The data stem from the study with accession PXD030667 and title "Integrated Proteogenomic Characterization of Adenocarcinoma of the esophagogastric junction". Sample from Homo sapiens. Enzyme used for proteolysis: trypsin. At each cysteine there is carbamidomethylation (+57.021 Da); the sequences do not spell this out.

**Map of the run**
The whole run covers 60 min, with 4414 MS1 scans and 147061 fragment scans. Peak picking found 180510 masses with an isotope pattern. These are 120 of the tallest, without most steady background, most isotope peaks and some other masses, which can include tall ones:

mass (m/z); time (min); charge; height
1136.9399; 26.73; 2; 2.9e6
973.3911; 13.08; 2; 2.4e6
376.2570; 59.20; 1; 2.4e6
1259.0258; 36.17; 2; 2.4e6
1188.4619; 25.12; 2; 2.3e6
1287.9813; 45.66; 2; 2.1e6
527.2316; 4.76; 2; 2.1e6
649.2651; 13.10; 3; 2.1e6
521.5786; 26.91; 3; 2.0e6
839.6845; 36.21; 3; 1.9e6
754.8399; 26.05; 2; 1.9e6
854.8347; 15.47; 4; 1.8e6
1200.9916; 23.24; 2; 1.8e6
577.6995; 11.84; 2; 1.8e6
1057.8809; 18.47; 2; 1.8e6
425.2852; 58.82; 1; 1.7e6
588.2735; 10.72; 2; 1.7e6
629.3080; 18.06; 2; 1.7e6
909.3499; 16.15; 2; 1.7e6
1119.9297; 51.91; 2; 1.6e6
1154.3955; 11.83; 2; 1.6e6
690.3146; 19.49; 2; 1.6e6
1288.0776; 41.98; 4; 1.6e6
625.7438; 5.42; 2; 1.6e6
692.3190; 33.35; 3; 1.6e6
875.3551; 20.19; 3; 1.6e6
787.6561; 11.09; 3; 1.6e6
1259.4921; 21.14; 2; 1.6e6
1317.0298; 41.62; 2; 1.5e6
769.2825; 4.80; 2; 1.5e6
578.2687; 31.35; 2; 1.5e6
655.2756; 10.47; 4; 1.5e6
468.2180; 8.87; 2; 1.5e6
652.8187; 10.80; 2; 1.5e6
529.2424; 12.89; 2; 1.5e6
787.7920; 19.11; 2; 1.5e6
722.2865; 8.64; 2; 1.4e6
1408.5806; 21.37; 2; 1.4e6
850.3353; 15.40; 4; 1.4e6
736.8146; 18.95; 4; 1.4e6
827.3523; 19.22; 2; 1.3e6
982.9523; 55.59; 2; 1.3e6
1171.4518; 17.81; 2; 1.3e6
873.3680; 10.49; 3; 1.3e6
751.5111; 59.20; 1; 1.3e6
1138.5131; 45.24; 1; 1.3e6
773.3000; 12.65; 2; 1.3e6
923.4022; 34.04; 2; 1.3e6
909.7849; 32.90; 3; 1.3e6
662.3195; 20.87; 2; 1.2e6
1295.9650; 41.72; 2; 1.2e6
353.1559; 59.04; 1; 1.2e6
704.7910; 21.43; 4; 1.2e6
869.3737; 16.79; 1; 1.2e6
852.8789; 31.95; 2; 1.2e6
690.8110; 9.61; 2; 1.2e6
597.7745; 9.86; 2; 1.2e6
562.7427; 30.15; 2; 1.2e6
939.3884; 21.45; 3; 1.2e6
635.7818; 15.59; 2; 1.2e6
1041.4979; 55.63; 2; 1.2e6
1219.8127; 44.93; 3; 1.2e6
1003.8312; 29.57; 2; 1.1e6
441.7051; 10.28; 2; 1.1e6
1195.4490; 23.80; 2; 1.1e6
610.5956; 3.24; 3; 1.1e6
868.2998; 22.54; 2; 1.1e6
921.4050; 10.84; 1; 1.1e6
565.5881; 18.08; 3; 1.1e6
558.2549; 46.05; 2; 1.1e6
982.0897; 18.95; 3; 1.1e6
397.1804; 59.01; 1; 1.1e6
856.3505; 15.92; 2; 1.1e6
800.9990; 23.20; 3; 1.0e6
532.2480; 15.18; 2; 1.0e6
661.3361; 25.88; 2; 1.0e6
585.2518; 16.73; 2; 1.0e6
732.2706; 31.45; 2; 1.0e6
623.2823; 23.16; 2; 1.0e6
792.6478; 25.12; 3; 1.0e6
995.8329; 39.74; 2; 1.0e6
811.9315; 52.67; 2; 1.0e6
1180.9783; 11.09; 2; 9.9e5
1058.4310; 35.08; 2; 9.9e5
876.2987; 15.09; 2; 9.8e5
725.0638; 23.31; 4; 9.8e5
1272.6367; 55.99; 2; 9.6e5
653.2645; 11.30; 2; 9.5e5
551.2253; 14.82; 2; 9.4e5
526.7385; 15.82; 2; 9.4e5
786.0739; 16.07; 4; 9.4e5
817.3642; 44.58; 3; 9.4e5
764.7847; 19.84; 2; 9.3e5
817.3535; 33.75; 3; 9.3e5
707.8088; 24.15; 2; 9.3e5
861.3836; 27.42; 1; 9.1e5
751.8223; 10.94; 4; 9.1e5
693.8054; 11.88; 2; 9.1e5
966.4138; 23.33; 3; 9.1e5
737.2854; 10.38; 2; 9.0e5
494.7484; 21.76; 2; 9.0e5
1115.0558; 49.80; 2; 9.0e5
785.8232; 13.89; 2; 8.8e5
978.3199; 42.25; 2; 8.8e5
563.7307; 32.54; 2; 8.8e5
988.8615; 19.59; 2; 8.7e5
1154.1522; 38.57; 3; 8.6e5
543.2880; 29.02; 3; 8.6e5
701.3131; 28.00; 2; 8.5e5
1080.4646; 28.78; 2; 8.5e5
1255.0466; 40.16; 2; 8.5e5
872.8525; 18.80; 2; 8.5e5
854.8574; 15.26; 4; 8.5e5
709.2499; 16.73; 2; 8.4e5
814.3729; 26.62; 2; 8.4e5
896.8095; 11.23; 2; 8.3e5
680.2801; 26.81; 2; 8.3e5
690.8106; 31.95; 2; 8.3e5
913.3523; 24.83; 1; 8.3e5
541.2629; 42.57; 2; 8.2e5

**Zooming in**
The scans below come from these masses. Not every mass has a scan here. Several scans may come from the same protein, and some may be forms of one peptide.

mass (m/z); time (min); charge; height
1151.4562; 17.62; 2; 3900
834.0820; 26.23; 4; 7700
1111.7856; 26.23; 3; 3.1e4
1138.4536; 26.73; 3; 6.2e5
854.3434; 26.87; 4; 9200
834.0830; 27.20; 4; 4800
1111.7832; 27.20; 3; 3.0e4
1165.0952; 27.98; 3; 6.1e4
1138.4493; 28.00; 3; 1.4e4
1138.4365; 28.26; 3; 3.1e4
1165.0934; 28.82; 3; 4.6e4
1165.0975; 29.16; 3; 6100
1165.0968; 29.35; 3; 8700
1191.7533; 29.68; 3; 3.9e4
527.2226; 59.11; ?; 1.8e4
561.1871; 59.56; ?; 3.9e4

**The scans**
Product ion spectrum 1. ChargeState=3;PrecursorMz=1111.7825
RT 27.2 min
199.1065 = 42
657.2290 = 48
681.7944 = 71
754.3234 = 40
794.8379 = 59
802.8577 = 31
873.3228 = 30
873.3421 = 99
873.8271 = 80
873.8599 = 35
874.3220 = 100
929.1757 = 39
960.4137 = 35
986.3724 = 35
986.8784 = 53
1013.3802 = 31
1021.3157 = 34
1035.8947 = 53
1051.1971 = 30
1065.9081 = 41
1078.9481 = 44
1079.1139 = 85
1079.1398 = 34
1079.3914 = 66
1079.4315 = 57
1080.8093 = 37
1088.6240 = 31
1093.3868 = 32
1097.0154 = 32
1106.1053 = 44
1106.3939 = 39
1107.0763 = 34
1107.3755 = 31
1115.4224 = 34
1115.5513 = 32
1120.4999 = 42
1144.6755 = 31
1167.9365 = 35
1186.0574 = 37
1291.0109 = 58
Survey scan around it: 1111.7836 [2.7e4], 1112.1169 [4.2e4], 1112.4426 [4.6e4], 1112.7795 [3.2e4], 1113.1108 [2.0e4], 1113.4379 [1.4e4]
Candidate: RCPAPGDTQHS(+79.97)EEAEPEPSQEAESGSWER 0.50 / RCPAPGDT(+79.97)QHSEEAEPEPSQEAESGSWER 0.10
The fragments leave the site open.
Protein: Mucin-5AC (MUC5AC, P98088), if the peptide is right
Assigned peaks, taking the likeliest candidate:
- y12²⁺, 681.7944
- b7, 754.3234
- y14²⁺, 794.8379
- b15²⁺, 873.3228
- b17²⁺, 986.3724
- b17²⁺ isotope, 986.8784
- precursor-H3PO4³⁺, 1079.1139
- precursor-NH3³⁺, 1106.1053
- b10, 1120.4999

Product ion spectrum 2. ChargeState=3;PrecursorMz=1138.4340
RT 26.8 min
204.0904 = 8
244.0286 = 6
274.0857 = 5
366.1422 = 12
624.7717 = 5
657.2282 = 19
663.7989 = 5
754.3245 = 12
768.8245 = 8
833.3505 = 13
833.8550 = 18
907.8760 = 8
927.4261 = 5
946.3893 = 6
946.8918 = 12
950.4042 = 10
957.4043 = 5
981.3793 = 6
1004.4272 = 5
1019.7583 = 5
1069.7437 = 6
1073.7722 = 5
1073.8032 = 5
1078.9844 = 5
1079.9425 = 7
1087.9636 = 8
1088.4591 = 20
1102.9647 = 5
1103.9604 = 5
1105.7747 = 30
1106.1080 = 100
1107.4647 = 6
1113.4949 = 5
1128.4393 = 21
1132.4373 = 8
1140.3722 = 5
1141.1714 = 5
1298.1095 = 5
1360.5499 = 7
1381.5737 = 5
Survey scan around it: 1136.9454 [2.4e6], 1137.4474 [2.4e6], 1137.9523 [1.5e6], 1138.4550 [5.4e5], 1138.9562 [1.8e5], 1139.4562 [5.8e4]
Candidate: RCPAPGDTQHSEEAEPEPSQEAES(+79.97)GS(+79.97)WER 0.25 / RCPAPGDTQHSEEAEPEPS(+79.97)QEAES(+79.97)GSWER 0.20 / RCPAPGDTQHSEEAEPEPS(+79.97)QEAESGS(+79.97)WER 0.15
The fragments leave the site open.
Protein: Mucin-5AC (MUC5AC, P98088), if the peptide is right
Assigned peaks, taking the likeliest candidate:
- y4, 657.2282
- b7, 754.3245
- b14²⁺, 768.8245
- b15²⁺, 833.3505
- b15²⁺ isotope, 833.8550
- b17²⁺, 946.3893
- b17²⁺ isotope, 946.8918
- precursor-H3PO4³⁺, 1105.7747
- precursor-H3PO4³⁺ isotope, 1106.1080
- precursor-H2O³⁺, 1132.4373

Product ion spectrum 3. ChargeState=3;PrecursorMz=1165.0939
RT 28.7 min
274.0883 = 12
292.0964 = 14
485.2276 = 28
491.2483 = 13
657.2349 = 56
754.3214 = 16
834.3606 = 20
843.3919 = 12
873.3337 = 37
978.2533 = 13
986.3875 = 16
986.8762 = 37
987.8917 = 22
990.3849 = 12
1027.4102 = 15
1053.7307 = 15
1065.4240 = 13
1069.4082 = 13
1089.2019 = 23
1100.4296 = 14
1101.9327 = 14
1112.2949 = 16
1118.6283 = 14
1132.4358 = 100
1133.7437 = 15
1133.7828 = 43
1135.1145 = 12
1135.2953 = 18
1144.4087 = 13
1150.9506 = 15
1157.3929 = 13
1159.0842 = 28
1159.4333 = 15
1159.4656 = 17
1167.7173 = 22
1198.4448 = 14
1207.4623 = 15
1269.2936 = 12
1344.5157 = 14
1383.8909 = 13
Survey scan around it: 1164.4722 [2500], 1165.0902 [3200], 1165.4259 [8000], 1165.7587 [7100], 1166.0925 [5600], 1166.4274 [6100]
Candidate: RCPAPGDTQHS(+79.97)EEAEPEPS(+79.97)QEAES(+79.97)GSWER 0.15 / RCPAPGDTQHS(+79.97)EEAEPEPS(+79.97)QEAESGS(+79.97)WER 0.10 / RCPAPGDTQHS(+79.97)EEAEPEPSQEAES(+79.97)GS(+79.97)WER 0.10 / RCPAPGDT(+79.97)QHSEEAEPEPS(+79.97)QEAES(+79.97)GSWER 0.05
The fragments leave the site open.
Protein: Mucin-5AC (MUC5AC, P98088), if the peptide is right
Assigned peaks, taking the likeliest candidate:
- b4, 485.2276
- b7, 754.3214
- b15²⁺, 873.3337
- b17²⁺, 986.3875
- y17-H3PO4²⁺, 990.3849
- b19-H3PO4²⁺, 1069.4082
- precursor-H3PO4³⁺, 1132.4358
- precursor-H2O³⁺, 1159.0842
- precursor-NH3³⁺, 1159.4333

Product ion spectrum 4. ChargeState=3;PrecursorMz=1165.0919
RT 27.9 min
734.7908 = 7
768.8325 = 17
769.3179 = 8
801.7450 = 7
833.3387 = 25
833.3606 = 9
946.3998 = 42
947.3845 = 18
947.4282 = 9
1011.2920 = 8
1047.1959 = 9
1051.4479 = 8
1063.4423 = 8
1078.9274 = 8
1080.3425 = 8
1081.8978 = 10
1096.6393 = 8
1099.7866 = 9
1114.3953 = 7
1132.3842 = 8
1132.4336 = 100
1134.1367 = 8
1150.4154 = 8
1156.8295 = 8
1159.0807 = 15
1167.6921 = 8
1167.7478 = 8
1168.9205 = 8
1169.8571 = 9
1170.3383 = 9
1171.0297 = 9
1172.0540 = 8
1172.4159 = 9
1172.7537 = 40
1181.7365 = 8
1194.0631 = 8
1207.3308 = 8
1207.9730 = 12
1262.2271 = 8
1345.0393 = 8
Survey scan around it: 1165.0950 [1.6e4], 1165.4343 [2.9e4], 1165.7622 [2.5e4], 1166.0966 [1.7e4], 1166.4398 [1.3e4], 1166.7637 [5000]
Candidate: unidentified

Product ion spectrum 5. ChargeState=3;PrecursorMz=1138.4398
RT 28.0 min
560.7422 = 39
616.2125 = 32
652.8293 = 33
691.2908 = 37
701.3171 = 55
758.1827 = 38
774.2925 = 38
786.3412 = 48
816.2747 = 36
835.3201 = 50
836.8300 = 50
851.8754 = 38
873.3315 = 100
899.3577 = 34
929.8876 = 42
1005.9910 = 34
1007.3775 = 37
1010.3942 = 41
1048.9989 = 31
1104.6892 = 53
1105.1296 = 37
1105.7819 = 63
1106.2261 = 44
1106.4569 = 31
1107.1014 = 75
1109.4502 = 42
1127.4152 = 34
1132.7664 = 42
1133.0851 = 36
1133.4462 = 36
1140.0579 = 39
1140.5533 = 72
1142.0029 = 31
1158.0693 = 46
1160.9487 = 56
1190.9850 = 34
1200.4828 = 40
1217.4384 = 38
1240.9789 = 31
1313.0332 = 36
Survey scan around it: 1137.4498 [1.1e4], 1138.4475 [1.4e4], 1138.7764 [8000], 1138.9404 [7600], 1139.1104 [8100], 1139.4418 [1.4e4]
Candidate: RCPAPGDTQHS(+79.97)EEAEPEPSQEAES(+79.97)GSWER 0.20 / RCPAPGDTQHS(+79.97)EEAEPEPS(+79.97)QEAESGSWER 0.10 / RCPAPGDTQHS(+79.97)EEAEPEPSQEAESGS(+79.97)WER 0.10 / RCPAPGDTQHSEEAEPEPSQEAES(+79.97)GS(+79.97)WER 0.05
The fragments leave the site open.
Protein: Mucin-5AC (MUC5AC, P98088), if the peptide is right
Assigned peaks, taking the likeliest candidate:
- b10²⁺, 560.7422
- b15²⁺, 873.3315
- y15²⁺, 899.3577
- precursor-H3PO4³⁺, 1105.7819
- precursor-NH3³⁺, 1132.7664
- b20-H2O²⁺, 1133.4462

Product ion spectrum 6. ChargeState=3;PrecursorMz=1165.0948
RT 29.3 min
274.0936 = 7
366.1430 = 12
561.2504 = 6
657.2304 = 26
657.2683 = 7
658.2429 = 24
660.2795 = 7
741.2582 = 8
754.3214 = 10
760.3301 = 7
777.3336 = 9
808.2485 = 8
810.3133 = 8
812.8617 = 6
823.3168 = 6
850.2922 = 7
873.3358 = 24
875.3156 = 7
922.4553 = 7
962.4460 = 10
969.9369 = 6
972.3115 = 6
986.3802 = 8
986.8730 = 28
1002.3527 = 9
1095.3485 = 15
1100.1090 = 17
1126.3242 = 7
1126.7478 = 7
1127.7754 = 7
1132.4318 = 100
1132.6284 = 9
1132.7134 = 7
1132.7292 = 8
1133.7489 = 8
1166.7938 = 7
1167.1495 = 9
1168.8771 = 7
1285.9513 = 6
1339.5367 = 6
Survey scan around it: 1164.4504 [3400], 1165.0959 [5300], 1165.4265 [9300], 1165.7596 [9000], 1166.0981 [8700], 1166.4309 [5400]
Candidate: RCPAPGDTQHS(+79.97)EEAEPEPSQEAES(+79.97)GS(+79.97)WER 0.10 / RCPAPGDTQHS(+79.97)EEAEPEPS(+79.97)QEAES(+79.97)GSWER 0.05 / RCPAPGDTQHS(+79.97)EEAEPEPS(+79.97)QEAESGS(+79.97)WER 0.05 / RCPAPGDT(+79.97)QHSEEAEPEPSQEAES(+79.97)GS(+79.97)WER 0.05
The fragments leave the site open.
Protein: Mucin-5AC (MUC5AC, P98088), if the peptide is right
Assigned peaks, taking the likeliest candidate:
- y4, 657.2304
- b7, 754.3214
- b15²⁺, 873.3358
- b17²⁺, 986.3802
- precursor-H3PO4³⁺, 1132.4318

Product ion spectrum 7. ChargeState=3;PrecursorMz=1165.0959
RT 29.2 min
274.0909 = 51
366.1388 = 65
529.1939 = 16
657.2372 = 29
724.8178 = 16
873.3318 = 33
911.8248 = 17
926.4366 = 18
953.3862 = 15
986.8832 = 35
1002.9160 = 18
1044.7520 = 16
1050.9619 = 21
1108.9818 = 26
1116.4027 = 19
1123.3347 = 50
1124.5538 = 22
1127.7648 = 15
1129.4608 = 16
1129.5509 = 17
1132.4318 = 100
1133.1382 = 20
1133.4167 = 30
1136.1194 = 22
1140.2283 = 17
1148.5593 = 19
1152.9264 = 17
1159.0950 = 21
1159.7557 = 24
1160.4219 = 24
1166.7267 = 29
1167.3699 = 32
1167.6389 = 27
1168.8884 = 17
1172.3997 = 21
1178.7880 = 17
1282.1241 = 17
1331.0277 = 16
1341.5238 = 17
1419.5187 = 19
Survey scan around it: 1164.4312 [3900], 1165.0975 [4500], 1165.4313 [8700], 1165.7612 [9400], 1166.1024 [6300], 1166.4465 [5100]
Candidate: RCPAPGDTQHS(+79.97)EEAEPEPSQEAES(+79.97)GS(+79.97)WER 0.10 / RCPAPGDTQHS(+79.97)EEAEPEPS(+79.97)QEAES(+79.97)GSWER 0.05 / RCPAPGDTQHS(+79.97)EEAEPEPS(+79.97)QEAESGS(+79.97)WER 0.05 / RCPAPGDT(+79.97)QHSEEAEPEPSQEAES(+79.97)GS(+79.97)WER 0.05
The fragments leave the site open.
Protein: Mucin-5AC (MUC5AC, P98088), if the peptide is right
Assigned peaks, taking the likeliest candidate:
- y4, 657.2372
- b15²⁺, 873.3318
- precursor-H3PO4³⁺, 1132.4318
- precursor-H2O³⁺, 1159.0950
- b24-H3PO4²⁺, 1341.5238

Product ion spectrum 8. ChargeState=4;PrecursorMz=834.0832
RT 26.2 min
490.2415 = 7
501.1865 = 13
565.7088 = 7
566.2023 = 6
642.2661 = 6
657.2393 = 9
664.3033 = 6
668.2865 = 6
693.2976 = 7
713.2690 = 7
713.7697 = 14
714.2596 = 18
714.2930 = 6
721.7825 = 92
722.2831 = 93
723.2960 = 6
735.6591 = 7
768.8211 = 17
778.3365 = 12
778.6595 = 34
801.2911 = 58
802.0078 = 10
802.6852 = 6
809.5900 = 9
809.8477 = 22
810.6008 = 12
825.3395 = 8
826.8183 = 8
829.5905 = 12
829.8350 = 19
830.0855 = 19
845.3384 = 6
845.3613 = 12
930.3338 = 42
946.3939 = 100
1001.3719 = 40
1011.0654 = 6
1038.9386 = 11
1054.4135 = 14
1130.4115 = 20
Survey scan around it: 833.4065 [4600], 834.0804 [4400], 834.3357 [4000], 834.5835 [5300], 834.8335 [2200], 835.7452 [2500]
Candidate: RCPAPGDTQHSEEAEPEPSQEAESGS(+79.97)WER 0.90
Protein: Mucin-5AC (MUC5AC, P98088)
Assigned peaks:
- y3, 490.2415
- y8²⁺, 501.1865
- y9²⁺, 565.7088
- y4, 657.2393
- internal PEPSQE, 668.2865
- y12-NH3²⁺, 713.2690
- y5, 714.2596
- y12²⁺, 721.7825
- y12²⁺ isotope, 722.2831
- b14²⁺, 768.8211
- b21³⁺, 778.3365
- y6, 801.2911
- b22³⁺, 802.0078
- precursor-H3PO4⁴⁺, 809.5900
- precursor-H3PO4⁴⁺ isotope, 809.8477
- precursor-H2O⁴⁺, 829.5905
- precursor-NH3⁴⁺, 829.8350
- precursor-NH3⁴⁺ isotope, 830.0855
- y7, 930.3338
- b17²⁺, 946.3939
- y8, 1001.3719
- y9, 1130.4115

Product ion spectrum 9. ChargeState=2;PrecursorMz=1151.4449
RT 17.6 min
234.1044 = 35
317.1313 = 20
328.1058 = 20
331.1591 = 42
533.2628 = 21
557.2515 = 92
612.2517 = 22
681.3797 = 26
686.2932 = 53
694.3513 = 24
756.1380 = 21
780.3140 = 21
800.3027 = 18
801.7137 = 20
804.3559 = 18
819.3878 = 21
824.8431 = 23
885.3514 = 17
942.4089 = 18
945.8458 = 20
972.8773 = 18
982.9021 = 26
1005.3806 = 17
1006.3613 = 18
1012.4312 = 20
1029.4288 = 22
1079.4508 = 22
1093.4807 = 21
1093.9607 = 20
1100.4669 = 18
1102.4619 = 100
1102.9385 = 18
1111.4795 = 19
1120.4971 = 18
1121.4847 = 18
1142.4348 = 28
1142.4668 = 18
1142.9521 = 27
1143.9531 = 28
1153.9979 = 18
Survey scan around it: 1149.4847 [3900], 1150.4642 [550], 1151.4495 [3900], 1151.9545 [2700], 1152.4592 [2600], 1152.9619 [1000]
Candidate: RCPAPGDTQHS(+79.97)EEAEPEPSQ 0.55 / RCPAPGDT(+79.97)QHSEEAEPEPSQ 0.05
The fragments leave the site open.
Protein: Mucin-5AC (MUC5AC, P98088), if the peptide is right
Assigned peaks, taking the likeliest candidate:
- y2, 234.1044
- b2, 317.1313
- y3, 331.1591
- y5, 557.2515
- y6, 686.2932
- b14-NH3²⁺, 800.3027
- b19-H3PO4²⁺, 1029.4288
- precursor-H3PO4²⁺, 1102.4619
- b10, 1120.4971
- precursor-H2O²⁺, 1142.4348
- precursor-NH3²⁺, 1142.9521

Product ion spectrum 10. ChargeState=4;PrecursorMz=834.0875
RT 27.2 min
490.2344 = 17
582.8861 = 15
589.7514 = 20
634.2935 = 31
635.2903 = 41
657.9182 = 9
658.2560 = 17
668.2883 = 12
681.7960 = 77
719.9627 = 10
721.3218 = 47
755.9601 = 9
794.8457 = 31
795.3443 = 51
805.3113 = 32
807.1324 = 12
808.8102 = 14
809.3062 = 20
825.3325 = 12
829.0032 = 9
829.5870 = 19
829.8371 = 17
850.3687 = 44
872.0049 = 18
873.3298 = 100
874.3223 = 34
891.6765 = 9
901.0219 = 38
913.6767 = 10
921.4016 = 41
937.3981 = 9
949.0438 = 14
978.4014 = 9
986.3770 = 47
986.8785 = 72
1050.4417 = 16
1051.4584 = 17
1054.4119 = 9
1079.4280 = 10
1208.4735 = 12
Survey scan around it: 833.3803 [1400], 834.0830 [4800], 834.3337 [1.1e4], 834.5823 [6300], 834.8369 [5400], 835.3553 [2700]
Candidate: RCPAPGDTQHS(+79.97)EEAEPEPSQEAESGSWER 0.55 / RCPAPGDT(+79.97)QHSEEAEPEPSQEAESGSWER 0.35
The fragments leave the site open.
Protein: Mucin-5AC (MUC5AC, P98088)
Assigned peaks, taking the likeliest candidate:
- y3, 490.2344
- y10²⁺, 589.7514
- y5, 634.2935
- b17³⁺, 657.9182
- b17³⁺ isotope, 658.2560
- internal PEPSQE, 668.2883
- y12²⁺, 681.7960
- y6, 721.3218
- y14²⁺, 794.8457
- y14²⁺ isotope, 795.3443
- b14²⁺, 808.8102
- b14²⁺ isotope, 809.3062
- precursor-H2O⁴⁺, 829.5870
- precursor-NH3⁴⁺, 829.8371
- y7, 850.3687
- b15²⁺, 873.3298
- y8, 921.4016
- b17-H3PO4²⁺, 937.3981
- b17²⁺, 986.3770
- b17²⁺ isotope, 986.8785
- y9, 1050.4417

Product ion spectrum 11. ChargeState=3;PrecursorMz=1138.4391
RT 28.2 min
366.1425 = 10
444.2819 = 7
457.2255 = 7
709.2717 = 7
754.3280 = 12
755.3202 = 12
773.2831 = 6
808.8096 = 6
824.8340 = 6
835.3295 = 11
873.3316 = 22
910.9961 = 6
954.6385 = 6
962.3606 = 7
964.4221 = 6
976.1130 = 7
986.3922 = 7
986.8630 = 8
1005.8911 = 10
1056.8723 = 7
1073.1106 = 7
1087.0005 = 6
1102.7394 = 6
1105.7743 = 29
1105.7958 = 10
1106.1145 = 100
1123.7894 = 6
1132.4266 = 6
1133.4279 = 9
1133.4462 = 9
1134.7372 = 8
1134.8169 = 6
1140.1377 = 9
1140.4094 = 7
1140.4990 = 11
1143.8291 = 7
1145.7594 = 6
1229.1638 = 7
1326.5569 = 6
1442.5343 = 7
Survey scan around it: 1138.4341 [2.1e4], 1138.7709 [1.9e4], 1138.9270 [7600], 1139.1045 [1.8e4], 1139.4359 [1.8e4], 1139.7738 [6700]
Candidate: RCPAPGDTQHS(+79.97)EEAEPEPSQEAES(+79.97)GSWER 0.15 / RCPAPGDTQHS(+79.97)EEAEPEPSQEAESGS(+79.97)WER 0.15 / RCPAPGDTQHS(+79.97)EEAEPEPS(+79.97)QEAESGSWER 0.10 / RCPAPGDT(+79.97)QHSEEAEPEPSQEAES(+79.97)GSWER 0.05
The fragments leave the site open.
Protein: Mucin-5AC (MUC5AC, P98088), if the peptide is right
Assigned peaks, taking the likeliest candidate:
- b7, 754.3280
- b13²⁺, 773.2831
- b14²⁺, 808.8096
- b15²⁺, 873.3316
- b17²⁺, 986.3922
- precursor-H3PO4³⁺, 1105.7743
- precursor-H3PO4³⁺ isotope, 1106.1145
- precursor-H2O³⁺, 1132.4266
- b20-H2O²⁺, 1133.4462
- y12, 1442.5343

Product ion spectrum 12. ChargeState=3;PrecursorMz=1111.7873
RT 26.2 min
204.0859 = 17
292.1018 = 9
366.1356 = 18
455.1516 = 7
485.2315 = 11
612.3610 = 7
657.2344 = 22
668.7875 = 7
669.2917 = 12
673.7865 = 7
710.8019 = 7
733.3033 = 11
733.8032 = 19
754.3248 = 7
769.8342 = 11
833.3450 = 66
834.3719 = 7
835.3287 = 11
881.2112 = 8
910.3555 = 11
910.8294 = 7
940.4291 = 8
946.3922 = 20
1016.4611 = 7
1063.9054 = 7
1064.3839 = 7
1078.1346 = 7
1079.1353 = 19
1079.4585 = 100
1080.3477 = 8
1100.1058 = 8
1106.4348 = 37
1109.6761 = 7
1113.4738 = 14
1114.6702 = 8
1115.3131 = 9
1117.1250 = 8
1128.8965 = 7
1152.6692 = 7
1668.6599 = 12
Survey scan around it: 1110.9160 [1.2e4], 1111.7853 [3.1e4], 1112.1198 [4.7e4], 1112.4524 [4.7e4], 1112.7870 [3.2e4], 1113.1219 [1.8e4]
Candidate: RCPAPGDTQHSEEAEPEPSQEAESGS(+79.97)WER 0.50 / RCPAPGDTQHSEEAEPEPSQEAES(+79.97)GSWER 0.35 / RCPAPGDTQHSEEAEPEPS(+79.97)QEAESGSWER 0.05
The fragments leave the site open.
Protein: Mucin-5AC (MUC5AC, P98088)
Assigned peaks, taking the likeliest candidate:
- b4, 485.2315
- y4, 657.2344
- b12²⁺, 668.7875
- b13²⁺, 733.3033
- b13²⁺ isotope, 733.8032
- b7, 754.3248
- b15²⁺, 833.3450
- b17²⁺, 946.3922
- y18²⁺, 1063.9054
- y14, 1668.6599

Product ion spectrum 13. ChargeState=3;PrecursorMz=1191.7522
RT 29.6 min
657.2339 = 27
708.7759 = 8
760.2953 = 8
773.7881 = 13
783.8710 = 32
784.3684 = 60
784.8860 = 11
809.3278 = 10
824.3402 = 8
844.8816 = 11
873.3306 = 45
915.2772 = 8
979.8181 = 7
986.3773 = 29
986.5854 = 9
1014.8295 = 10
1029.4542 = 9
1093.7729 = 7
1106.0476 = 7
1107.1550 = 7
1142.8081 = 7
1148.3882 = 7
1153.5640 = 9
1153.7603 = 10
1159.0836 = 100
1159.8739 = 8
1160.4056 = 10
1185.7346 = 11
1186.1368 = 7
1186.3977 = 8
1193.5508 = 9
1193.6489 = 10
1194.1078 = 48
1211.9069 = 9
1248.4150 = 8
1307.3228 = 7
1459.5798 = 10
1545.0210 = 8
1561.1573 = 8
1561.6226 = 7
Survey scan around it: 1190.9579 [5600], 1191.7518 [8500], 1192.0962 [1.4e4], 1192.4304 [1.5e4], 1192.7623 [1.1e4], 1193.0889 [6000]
Candidate: RCPAPGDTQHS(+79.97)EEAEPEPS(+79.97)QEAES(+79.97)GS(+79.97)WER 0.35 / RCPAPGDT(+79.97)QHSEEAEPEPS(+79.97)QEAES(+79.97)GS(+79.97)WER 0.20
The fragments leave the site open.
Protein: Mucin-5AC (MUC5AC, P98088), if the peptide is right
Assigned peaks, taking the likeliest candidate:
- y4, 657.2339
- b12²⁺, 708.7759
- b15-H3PO4²⁺, 824.3402
- b15²⁺, 873.3306
- b17²⁺, 986.3773
- y16²⁺, 1014.8295
- precursor-H3PO4³⁺, 1159.0836
- precursor-H2O³⁺, 1185.7346
- y25²⁺, 1545.0210

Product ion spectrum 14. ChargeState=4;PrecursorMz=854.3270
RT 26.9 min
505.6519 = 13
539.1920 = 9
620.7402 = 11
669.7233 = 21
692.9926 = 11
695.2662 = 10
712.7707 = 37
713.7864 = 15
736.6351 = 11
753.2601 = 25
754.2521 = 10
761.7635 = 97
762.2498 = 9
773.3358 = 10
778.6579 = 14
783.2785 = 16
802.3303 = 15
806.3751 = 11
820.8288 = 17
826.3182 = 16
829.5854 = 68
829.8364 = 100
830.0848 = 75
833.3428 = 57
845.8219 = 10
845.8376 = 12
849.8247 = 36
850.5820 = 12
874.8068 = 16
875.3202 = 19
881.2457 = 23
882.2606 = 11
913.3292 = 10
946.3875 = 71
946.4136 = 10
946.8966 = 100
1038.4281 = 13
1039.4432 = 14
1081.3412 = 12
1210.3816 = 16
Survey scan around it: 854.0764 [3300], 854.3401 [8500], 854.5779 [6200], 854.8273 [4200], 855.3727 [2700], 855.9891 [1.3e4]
Candidate: RCPAPGDTQHSEEAEPEPSQEAES(+79.97)GS(+79.97)WER selected as M+1 0.90
Protein: Mucin-5AC (MUC5AC, P98088)
Assigned peaks:
- y7²⁺, 505.6519
- y10-H3PO4²⁺, 620.7402
- y10²⁺, 669.7233
- y12-H3PO4²⁺, 712.7707
- y12-NH3²⁺, 753.2601
- y12²⁺, 761.7635
- y6-H3PO4, 783.2785
- precursor-H3PO4⁴⁺, 829.5854
- precursor-H3PO4⁴⁺ isotope, 829.8364
- precursor-H3PO4⁴⁺ 2nd isotope, 830.0848
- b15²⁺, 833.3428
- precursor-NH3⁴⁺, 849.8247
- y14²⁺, 874.8068
- y6, 881.2457
- b17²⁺, 946.3875
- b17²⁺ isotope, 946.8966
- b19²⁺, 1038.4281
- y8, 1081.3412
- y9, 1210.3816

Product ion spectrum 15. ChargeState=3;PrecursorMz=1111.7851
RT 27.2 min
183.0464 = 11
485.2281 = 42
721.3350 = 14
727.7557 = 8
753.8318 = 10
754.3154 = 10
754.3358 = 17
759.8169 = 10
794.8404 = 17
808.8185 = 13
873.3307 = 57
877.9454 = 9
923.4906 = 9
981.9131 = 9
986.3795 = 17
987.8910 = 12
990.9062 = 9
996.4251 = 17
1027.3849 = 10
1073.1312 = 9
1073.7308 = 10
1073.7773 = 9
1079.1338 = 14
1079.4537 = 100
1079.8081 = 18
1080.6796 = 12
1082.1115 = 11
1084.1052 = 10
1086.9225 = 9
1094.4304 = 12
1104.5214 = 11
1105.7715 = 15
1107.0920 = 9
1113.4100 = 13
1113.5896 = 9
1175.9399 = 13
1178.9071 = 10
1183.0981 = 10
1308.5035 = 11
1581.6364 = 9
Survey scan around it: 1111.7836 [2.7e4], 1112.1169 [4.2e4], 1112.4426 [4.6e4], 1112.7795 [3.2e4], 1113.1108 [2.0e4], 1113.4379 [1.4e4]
Candidate: RCPAPGDTQHS(+79.97)EEAEPEPSQEAESGSWER 0.65 / RCPAPGDT(+79.97)QHSEEAEPEPSQEAESGSWER 0.25
The fragments leave the site open.
Protein: Mucin-5AC (MUC5AC, P98088)
Assigned peaks, taking the likeliest candidate:
- b4, 485.2281
- y6, 721.3350
- b7, 754.3358
- b14-H3PO4²⁺, 759.8169
- y14²⁺, 794.8404
- b14²⁺, 808.8185
- b15²⁺, 873.3307
- b17²⁺, 986.3795
- precursor-H3PO4³⁺, 1079.1338
- precursor-H2O³⁺, 1105.7715
- y20²⁺, 1175.9399

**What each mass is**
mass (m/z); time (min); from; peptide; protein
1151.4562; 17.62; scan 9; RCPAPGDTQHS(+79.97)EEAEPEPSQ (uncertain); MUC5AC, if the peptide is right
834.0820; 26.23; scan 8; RCPAPGDTQHSEEAEPEPSQEAESGS(+79.97)WER; MUC5AC
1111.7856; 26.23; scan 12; RCPAPGDTQHSEEAEPEPSQEAESGS(+79.97)WER (site uncertain); MUC5AC
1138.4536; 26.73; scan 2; RCPAPGDTQHSEEAEPEPSQEAES(+79.97)GS(+79.97)WER (only a guess); MUC5AC, if the peptide is right
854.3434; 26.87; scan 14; RCPAPGDTQHSEEAEPEPSQEAES(+79.97)GS(+79.97)WER selected as M+1; MUC5AC
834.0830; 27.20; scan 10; RCPAPGDTQHS(+79.97)EEAEPEPSQEAESGSWER (site uncertain); MUC5AC
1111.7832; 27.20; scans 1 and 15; RCPAPGDTQHS(+79.97)EEAEPEPSQEAESGSWER (site uncertain); MUC5AC
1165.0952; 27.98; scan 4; unassigned; -
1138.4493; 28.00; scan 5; RCPAPGDTQHS(+79.97)EEAEPEPSQEAES(+79.97)GSWER (only a guess); MUC5AC, if the peptide is right
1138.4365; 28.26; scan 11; RCPAPGDTQHS(+79.97)EEAEPEPSQEAES(+79.97)GSWER (only a guess); MUC5AC, if the peptide is right
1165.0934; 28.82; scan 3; RCPAPGDTQHS(+79.97)EEAEPEPS(+79.97)QEAES(+79.97)GSWER (only a guess); MUC5AC, if the peptide is right
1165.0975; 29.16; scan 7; RCPAPGDTQHS(+79.97)EEAEPEPSQEAES(+79.97)GS(+79.97)WER (only a guess); MUC5AC, if the peptide is right
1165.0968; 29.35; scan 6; RCPAPGDTQHS(+79.97)EEAEPEPSQEAES(+79.97)GS(+79.97)WER (only a guess); MUC5AC, if the peptide is right
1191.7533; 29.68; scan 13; RCPAPGDTQHS(+79.97)EEAEPEPS(+79.97)QEAES(+79.97)GS(+79.97)WER (only a guess); MUC5AC, if the peptide is right
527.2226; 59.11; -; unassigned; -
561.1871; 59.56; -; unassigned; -